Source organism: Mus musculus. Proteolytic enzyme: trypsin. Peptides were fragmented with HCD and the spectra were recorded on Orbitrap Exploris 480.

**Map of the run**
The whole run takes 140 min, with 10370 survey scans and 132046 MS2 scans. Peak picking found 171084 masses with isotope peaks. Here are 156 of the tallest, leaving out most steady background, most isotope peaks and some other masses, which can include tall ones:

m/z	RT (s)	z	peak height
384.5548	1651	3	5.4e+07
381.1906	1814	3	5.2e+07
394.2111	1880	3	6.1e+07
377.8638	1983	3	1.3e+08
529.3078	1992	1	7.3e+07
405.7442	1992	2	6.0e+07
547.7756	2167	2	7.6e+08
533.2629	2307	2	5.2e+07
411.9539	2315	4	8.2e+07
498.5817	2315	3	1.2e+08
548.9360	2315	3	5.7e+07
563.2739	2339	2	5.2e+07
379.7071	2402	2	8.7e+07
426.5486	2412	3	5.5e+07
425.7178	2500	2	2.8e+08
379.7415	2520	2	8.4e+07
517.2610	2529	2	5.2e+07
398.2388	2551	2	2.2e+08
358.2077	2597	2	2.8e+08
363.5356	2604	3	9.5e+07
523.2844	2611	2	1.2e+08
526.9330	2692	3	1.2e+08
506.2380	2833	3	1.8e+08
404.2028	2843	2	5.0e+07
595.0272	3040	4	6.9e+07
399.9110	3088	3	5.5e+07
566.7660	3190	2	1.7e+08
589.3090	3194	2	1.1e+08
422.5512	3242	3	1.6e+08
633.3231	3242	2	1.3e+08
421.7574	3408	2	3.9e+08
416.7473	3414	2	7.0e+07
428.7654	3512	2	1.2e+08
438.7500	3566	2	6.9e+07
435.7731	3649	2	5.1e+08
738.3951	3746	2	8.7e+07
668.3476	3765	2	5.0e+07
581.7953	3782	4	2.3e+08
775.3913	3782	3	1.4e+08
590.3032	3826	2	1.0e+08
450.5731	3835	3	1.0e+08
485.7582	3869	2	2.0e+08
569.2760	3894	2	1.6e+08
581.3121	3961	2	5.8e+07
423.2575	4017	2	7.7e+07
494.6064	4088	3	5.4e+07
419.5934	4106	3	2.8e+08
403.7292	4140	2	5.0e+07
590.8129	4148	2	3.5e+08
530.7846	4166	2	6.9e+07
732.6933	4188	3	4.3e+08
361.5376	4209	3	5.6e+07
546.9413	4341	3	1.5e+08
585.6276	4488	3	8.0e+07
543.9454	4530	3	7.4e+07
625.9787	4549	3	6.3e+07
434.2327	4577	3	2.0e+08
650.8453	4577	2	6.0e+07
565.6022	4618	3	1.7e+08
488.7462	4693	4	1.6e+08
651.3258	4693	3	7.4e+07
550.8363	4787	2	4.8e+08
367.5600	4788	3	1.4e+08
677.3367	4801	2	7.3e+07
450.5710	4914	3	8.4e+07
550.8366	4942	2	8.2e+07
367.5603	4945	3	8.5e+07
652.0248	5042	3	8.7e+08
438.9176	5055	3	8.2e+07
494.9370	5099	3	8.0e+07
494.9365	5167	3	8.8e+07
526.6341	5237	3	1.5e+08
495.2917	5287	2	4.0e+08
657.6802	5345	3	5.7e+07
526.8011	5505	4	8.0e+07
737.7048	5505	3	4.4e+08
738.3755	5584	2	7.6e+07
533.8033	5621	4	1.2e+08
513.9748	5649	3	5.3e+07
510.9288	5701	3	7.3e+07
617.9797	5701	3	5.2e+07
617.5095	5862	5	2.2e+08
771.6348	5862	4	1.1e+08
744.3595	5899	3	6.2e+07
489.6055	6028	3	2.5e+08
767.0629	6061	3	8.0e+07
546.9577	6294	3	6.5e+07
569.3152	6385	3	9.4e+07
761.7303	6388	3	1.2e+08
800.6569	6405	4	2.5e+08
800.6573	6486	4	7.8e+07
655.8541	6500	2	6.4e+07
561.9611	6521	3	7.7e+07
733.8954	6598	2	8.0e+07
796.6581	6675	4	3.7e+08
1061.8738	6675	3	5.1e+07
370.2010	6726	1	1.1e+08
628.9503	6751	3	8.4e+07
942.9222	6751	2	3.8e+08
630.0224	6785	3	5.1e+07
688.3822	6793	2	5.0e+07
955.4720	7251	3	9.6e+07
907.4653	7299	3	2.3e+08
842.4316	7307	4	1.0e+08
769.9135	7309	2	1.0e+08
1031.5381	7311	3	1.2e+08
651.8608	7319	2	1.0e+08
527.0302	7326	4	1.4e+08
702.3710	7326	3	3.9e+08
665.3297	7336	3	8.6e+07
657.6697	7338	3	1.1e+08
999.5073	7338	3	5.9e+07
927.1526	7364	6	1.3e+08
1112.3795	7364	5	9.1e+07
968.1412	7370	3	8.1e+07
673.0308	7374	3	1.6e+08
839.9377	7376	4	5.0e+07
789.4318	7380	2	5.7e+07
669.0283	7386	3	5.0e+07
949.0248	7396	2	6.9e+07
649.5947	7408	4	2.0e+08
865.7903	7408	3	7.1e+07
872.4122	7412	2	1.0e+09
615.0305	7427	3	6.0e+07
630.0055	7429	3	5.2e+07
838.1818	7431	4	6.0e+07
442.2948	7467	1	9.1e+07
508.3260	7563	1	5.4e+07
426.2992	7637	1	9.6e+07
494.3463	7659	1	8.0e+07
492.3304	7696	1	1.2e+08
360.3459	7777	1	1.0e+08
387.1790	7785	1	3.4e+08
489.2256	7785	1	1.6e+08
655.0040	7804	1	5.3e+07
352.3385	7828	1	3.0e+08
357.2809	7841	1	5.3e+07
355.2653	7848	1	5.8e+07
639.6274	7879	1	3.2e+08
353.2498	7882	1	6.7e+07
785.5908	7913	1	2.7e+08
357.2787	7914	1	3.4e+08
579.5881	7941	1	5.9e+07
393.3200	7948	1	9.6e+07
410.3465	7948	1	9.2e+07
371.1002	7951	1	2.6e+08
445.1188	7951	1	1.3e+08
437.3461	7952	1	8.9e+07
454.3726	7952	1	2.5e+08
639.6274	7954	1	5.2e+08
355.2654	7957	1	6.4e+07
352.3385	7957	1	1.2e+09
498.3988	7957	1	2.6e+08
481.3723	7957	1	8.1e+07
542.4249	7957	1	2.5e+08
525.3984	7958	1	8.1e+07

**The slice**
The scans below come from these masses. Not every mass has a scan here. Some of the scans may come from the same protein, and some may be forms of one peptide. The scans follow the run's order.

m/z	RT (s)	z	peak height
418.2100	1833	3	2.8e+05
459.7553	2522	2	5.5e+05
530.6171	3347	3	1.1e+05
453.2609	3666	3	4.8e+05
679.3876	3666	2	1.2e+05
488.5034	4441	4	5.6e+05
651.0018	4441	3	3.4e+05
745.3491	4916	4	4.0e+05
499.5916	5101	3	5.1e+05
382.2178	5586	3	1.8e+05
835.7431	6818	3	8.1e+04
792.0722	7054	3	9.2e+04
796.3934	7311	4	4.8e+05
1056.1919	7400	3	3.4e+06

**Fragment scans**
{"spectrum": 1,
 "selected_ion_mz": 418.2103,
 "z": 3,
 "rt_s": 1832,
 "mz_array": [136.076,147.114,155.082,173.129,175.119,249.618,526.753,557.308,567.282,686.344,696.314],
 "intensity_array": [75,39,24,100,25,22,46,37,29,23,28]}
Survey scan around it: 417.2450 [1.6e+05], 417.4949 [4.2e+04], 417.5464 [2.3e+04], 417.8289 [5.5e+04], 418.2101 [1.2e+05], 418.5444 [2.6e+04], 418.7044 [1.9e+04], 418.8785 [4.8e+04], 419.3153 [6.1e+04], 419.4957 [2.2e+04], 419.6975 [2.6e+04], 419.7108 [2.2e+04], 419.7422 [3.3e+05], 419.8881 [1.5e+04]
What each peak is: y1 = 147.114; y4 = 567.282; y5 = 696.314; y8 2+ = 526.753; b5 = 557.308; b6 = 686.344; a2 = 173.129; imm Y = 136.076
Hits: {"SLRAEEYQEK": "high"}

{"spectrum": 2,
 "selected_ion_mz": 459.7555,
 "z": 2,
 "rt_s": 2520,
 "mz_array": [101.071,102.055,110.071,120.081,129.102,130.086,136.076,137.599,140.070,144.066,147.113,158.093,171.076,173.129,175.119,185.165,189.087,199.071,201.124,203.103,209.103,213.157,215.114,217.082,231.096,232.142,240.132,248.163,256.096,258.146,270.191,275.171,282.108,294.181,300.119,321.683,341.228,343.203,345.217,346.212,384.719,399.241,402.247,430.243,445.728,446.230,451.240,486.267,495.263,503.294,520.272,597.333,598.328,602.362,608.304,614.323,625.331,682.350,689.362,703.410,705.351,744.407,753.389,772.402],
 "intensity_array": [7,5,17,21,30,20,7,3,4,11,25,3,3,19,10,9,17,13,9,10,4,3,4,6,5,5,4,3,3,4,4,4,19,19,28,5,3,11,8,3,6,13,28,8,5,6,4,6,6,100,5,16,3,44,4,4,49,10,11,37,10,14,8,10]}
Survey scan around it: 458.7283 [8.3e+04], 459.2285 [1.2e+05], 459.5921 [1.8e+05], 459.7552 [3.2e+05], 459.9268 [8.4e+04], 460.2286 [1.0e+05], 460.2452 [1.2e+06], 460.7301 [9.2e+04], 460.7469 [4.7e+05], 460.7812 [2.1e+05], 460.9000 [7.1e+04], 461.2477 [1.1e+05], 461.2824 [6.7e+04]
What each peak is: y1 = 147.113; y2 = 294.181; y4 = 520.272; b2 = 270.191; b3 = 399.241; b5 = 625.331; b6 = 772.402; y1-H2O = 129.102; y1-NH3 = 130.086; y6-H2O = 744.407; b4-NH3 2+ = 240.132; b5-NH3 = 608.304; a5 = 597.333; prec-NH3 2+ = 451.240; imm E = 102.055; imm F = 120.081
Hits: {"RLEPEFK": "high"}

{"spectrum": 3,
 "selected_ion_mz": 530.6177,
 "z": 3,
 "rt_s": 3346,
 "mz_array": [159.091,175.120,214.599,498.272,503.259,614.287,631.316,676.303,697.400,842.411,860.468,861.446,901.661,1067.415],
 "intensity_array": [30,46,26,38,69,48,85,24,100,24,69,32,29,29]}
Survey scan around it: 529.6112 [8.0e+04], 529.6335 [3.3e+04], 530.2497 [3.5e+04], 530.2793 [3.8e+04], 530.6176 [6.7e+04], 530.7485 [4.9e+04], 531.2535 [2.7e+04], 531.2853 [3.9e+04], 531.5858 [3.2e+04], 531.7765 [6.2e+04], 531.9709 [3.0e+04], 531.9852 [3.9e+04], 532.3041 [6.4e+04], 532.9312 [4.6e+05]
What each peak is: y1 = 175.120; y4 = 503.259; y5 = 631.316; b6 = 697.400; b7 = 860.468; y5-NH3 = 614.287
Hits: {"VRQVVDYVQAQER": "high"}

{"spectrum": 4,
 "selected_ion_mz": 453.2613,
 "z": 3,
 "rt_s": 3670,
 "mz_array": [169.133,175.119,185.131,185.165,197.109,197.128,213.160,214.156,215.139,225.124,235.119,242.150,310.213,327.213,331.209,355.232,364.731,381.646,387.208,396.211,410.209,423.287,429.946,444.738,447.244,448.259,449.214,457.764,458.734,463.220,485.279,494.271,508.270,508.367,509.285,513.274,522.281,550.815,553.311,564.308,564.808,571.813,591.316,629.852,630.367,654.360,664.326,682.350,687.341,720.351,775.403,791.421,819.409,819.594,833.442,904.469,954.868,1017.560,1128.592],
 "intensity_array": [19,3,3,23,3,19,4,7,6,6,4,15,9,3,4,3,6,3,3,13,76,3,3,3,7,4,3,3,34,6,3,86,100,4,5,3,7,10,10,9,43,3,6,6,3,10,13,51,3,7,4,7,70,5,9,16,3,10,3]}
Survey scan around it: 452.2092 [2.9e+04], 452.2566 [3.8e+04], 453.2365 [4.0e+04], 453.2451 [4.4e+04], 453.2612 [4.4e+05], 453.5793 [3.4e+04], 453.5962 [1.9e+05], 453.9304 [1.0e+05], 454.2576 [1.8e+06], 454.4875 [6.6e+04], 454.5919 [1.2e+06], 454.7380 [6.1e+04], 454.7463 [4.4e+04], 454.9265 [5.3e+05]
What each peak is: y4 = 463.220; y5 = 591.316; y6 = 720.351; y7 = 833.442; y8 = 904.469; y9 = 1017.560; y9 2+ = 509.285; y11 2+ = 629.852; b2 = 213.160; y10-NH3 = 1128.592; y10-H2O 2+ = 564.308; y10-NH3 2+ = 564.808; a2 = 185.165
Hits: {"VLQLALEKDNSK": "very high"}

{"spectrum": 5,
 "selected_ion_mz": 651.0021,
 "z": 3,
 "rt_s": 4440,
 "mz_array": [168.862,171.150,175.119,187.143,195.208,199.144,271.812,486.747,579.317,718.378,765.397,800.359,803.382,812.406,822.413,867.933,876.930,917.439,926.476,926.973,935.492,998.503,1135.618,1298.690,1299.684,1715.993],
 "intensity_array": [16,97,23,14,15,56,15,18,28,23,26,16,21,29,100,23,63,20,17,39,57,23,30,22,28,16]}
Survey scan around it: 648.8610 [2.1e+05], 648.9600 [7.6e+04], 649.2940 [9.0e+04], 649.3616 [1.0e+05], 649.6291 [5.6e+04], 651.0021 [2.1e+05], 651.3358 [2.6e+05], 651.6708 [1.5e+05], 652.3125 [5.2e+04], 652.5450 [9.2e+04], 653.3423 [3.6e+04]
What each peak is: y1 = 175.119; y4 = 579.317; y6 = 765.397; y7 = 822.413; y8 = 935.492; y10 = 1135.618; y11 = 1298.690; y12 2+ = 718.378; y14 2+ = 812.406; y15 2+ = 876.930; y16 2+ = 926.476; b2 = 199.144; b8 = 917.439; y15-H2O 2+ = 867.933; b9-H2O = 998.503; a2 = 171.150; y11 isotope = 1299.684
Hits: {"VVETSHYTVLGDAFKER": "very high"}

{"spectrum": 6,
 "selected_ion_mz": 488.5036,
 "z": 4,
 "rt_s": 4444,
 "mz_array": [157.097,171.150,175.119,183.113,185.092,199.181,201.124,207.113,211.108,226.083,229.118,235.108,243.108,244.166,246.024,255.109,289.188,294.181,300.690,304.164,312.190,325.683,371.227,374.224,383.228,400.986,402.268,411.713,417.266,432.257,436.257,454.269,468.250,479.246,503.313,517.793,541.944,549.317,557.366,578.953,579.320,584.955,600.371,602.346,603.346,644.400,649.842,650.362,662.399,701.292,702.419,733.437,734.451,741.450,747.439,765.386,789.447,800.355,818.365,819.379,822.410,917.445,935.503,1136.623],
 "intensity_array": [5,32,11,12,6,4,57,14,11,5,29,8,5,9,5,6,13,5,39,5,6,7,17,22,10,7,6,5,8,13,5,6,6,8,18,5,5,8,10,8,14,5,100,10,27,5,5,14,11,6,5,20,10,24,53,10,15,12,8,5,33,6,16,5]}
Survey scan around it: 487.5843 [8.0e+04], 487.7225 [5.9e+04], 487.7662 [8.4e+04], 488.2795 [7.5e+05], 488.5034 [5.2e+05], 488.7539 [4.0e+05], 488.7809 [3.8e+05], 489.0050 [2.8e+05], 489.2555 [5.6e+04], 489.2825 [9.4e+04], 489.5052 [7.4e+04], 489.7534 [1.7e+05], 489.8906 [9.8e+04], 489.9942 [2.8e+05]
Same neutral mass as scan 5, in a different charge state and at about the same time. Shared peaks include that scan's b8, y1, y4, y6, y7 and y8.
What each peak is: y1 = 175.119; y2 = 304.164; y3 = 432.257; y4 = 579.320; y5 = 650.362; y5 2+ = 325.683; y6 = 765.386; y7 = 822.410; y7 2+ = 411.713; y8 = 935.503; y8 2+ = 468.250; y9 2+ = 517.793; y11 2+ = 649.842; y12 3+ = 479.246; y14 3+ = 541.944; y15 3+ = 584.955; b8 = 917.445; a2 = 171.150; int TVLG = 371.227
Hits: {"VVETSHYTVLGDAFKER": "very high"}

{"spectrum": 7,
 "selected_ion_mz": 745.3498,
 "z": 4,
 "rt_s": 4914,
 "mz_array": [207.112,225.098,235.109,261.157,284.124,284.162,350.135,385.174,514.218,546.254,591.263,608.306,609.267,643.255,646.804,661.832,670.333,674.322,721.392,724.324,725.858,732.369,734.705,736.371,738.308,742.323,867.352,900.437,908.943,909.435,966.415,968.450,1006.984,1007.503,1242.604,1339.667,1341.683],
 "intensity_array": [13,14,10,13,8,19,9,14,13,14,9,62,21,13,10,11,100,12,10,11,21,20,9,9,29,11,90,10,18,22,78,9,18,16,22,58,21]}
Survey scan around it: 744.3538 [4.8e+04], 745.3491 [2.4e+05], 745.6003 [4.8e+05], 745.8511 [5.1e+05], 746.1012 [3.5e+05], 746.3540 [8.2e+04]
What each peak is: y2 = 261.157; y5 = 608.306; y6 = 721.392; y11 = 1242.604; y12 = 1339.667; y12 2+ = 670.333; y16 2+ = 908.943; y18 2+ = 1006.984; b2 = 225.098; b6 = 609.267; b7 = 738.308; b8 = 867.352; b9 = 966.415; y12-NH3 2+ = 661.832; y13-NH3 2+ = 725.858; b6-H2O = 591.263; int SF-CO = 207.112; int SF = 235.109; int PEG = 284.124; int PVS = 284.162; int SFD = 350.135; int PSEA = 385.174; int PSEAE = 514.218; int PVSFD = 546.254; int PSEAEE = 643.255; int PVSFDQ = 674.322
Hits: {"SHPSEAEEVPVSFDQPPEGTHLPSYNK": "high"}

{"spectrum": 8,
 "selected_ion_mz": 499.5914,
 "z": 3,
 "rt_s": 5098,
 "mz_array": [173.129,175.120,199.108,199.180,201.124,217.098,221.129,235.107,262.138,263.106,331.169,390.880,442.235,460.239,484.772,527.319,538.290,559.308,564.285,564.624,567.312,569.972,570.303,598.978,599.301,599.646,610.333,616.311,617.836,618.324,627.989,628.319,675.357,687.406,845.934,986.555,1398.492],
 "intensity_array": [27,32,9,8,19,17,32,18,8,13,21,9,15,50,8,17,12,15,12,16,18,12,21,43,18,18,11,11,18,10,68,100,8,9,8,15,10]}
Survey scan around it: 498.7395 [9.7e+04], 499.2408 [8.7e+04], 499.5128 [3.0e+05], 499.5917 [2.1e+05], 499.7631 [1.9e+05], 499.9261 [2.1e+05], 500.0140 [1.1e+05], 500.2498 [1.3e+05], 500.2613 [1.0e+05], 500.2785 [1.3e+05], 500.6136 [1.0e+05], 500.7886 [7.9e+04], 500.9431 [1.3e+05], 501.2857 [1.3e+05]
What each peak is: y2 = 262.138; y4 = 460.239; y5 = 559.308; y6 = 687.406; y9 = 986.555; y10 2+ = 567.312; y11 2+ = 617.836; y12 2+ = 675.357; b2 = 263.106; b11 2+ = 618.324; y4-H2O = 442.235; y9-H2O 2+ = 484.772; a2 = 235.107
Hits: {"FDTFGELKVPTDK": "very high"}

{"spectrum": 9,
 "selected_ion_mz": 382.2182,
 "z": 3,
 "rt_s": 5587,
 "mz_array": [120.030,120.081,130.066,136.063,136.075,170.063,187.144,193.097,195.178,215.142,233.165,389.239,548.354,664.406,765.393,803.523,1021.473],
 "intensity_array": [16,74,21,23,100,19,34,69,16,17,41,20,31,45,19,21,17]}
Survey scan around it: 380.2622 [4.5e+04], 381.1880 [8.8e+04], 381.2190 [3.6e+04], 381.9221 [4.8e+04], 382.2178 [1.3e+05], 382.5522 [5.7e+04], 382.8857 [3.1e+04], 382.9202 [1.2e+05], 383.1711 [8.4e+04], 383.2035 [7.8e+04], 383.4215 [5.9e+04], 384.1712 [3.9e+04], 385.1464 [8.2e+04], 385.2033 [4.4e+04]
What each peak is: y3 = 389.239; y5 = 664.406; y2-NH3 2+ = 130.066; a2 = 193.097; imm F = 120.081; imm Y = 136.075
Hits: {"GYFIFKLEK": "high"}

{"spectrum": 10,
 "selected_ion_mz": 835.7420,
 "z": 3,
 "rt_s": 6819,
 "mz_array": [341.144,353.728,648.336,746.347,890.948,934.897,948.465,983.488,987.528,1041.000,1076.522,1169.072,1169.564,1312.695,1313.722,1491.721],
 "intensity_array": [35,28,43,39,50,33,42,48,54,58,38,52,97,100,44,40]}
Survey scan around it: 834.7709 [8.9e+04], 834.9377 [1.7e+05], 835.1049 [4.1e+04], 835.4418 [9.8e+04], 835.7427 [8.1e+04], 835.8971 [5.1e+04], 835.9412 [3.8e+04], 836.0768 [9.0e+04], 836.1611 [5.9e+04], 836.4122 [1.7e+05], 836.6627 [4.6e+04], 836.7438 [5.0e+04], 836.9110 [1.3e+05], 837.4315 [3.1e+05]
What each peak is: y10 2+ = 648.336; y15 2+ = 890.948; y17 2+ = 983.488; y18 2+ = 1041.000; y19 2+ = 1076.522; y21 2+ = 1169.072; y21 2+ isotope = 1169.564
Hits: {"APGQADANGEALDNVFFESLQRR": "high"}

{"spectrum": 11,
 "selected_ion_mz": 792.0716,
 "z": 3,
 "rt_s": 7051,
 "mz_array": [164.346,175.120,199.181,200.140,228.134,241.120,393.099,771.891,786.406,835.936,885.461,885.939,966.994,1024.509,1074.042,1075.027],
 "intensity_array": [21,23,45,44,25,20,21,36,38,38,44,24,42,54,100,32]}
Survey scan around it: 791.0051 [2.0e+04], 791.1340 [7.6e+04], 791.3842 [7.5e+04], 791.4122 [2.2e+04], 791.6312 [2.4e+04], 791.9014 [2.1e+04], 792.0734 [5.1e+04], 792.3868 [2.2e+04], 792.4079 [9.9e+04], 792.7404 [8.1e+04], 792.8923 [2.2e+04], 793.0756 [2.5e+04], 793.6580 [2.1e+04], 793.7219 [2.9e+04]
What each peak is: y1 = 175.120; y13 2+ = 771.891; y14 2+ = 835.936; y15 2+ = 885.461; y16 2+ = 966.994; y17 2+ = 1024.509; y18 2+ = 1074.042; b2 = 228.134; a2 = 200.140; prec-NH3 3+ = 786.406
Hits: {"QVVDYVQAQERELLEAVNDR": "high"}

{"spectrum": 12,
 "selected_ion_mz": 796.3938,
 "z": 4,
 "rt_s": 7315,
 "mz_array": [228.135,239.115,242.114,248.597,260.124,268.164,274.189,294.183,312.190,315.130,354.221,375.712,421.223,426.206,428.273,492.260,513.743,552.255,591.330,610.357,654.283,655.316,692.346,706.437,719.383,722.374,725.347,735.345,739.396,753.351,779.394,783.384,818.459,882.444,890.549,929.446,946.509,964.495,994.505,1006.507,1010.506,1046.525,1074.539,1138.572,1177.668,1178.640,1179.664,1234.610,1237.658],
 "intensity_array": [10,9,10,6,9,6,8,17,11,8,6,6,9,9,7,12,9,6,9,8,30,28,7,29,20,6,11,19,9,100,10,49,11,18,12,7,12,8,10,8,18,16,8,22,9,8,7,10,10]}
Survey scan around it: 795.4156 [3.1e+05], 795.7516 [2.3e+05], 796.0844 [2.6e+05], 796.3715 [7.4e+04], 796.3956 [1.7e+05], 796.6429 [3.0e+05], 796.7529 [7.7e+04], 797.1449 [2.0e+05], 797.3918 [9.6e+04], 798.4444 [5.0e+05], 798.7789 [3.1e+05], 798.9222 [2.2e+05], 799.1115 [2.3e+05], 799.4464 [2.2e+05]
What each peak is: y2 = 274.189; y3 = 421.223; y4 = 492.260; y5 = 655.316; y6 = 783.384; y7 = 882.444; y8 = 1010.506; y9 = 1138.572; y10 = 1237.658; b2 = 239.115; b6 = 654.283; b7 = 753.351; y6-CH4SO = 719.383; y8-CH4SO = 946.509; y11-NH3 2+ = 692.346; b7-H2O = 735.345; b10-H2O = 1046.525; int VQ = 228.135; int AVP = 268.164; int PLT-H2O = 294.183; int PLT = 312.190; int QDA = 315.130; int PLTLGQ = 610.357
Hits: {"THTQDAVPLTLGQEFSGYVQQVQYAM(+15.99)VR": "high"}

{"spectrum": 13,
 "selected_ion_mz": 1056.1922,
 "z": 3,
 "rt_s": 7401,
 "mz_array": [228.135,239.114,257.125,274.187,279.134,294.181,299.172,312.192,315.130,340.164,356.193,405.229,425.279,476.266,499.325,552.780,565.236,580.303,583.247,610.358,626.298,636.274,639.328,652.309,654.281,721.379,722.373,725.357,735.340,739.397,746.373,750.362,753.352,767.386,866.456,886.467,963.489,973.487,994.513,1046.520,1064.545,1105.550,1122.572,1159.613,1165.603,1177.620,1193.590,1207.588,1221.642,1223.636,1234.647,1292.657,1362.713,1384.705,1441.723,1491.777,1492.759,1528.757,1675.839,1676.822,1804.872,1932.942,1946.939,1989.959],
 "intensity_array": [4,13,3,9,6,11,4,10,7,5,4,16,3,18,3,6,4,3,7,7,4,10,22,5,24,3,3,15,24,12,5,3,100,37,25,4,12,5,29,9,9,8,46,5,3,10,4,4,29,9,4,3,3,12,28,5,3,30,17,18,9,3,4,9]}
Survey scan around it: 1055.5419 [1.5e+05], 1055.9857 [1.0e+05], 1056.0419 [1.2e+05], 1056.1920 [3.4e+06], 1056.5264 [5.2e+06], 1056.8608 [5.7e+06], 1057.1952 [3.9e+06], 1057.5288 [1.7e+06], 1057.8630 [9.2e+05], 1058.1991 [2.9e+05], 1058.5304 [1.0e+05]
Against scan 12, this peptide measures about 15.99 Da lighter. The peaks in common include scan 12's b2, b6, b7 and y2. Shifted by that mass: scan 12's y3 to 405.229, y4 to 476.266, y5 to 639.328, y6 to 767.386, y7 to 866.456.
What each peak is: y2 = 274.187; y3 = 405.229; y4 = 476.266; y5 = 639.328; y6 = 767.386; y7 = 866.456; y8 = 994.513; y9 = 1122.572; y10 = 1221.642; y11 = 1384.705; y12 = 1441.723; y13 = 1528.757; y14 = 1675.839; y15 = 1804.872; y16 = 1932.942; y17 = 1989.959; y23 2+ = 1292.657; b2 = 239.114; b3 = 340.164; b5 = 583.247; b6 = 654.281; b7 = 753.352; b9 = 963.489; b10 = 1064.545; b11 = 1177.620; b12 = 1234.647; b13 = 1362.713; b14 2+ = 746.373; y6-NH3 = 750.362; y9-NH3 = 1105.550; b5-H2O = 565.236; b6-H2O = 636.274; b7-H2O = 735.340; b10-H2O = 1046.520; b11-H2O = 1159.613; b11-H2O 2+ = 580.303; a7 = 725.357; int VQ = 228.135; int QQ = 257.125; int PLT-H2O = 294.181; int LGQ = 299.172; int PLT = 312.192; int QDA = 315.130; int VQQ = 356.193; int PLTL = 425.279; int PLTLGQ = 610.358
Hits: {"THTQDAVPLTLGQEFSGYVQQVQYAMVR": "very high"}

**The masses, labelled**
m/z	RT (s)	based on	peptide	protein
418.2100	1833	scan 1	SLRAEEYQEK	Scyl1
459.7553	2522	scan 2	RLEPEFK	Rigi
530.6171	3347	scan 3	VRQVVDYVQAQER	Pml
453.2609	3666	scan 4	VLQLALEKDNSK	Rigi
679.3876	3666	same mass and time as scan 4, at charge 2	VLQLALEKDNSK	Rigi
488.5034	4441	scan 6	VVETSHYTVLGDAFKER	Rigi
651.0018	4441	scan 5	VVETSHYTVLGDAFKER	Rigi
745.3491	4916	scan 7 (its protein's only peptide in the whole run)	SHPSEAEEVPVSFDQPPEGTHLPSYNK	Rcsd1 (rests on one peptide)
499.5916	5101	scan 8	FDTFGELKVPTDK	Fh
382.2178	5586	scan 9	GYFIFKLEK	Ppp4r2
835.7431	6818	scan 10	APGQADANGEALDNVFFESLQRR	Pml
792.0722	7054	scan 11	QVVDYVQAQERELLEAVNDR	Pml
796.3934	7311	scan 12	THTQDAVPLTLGQEFSGYVQQVQYAM(+15.99)VR	Fh
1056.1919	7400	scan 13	THTQDAVPLTLGQEFSGYVQQVQYAMVR	Fh

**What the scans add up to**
- Scans 2, 4, 5 and 6: 3 peptides of Antiviral innate immune response receptor RIG-I (Rigi, Q6Q899). These scans cover residues 109-115, 170-181 and 826-842 of its 926 residues.
- Scans 3, 10 and 11: 3 peptides of Protein PML (Pml, Q60953). These scans cover residues 98-120 and 287-308 of its 885 residues.
- Scans 8, 12 and 13: 2 peptides of Fumarate hydratase, mitochondrial (Fh, P97807). These scans cover residues 51-63 and 231-258 of its 507 residues.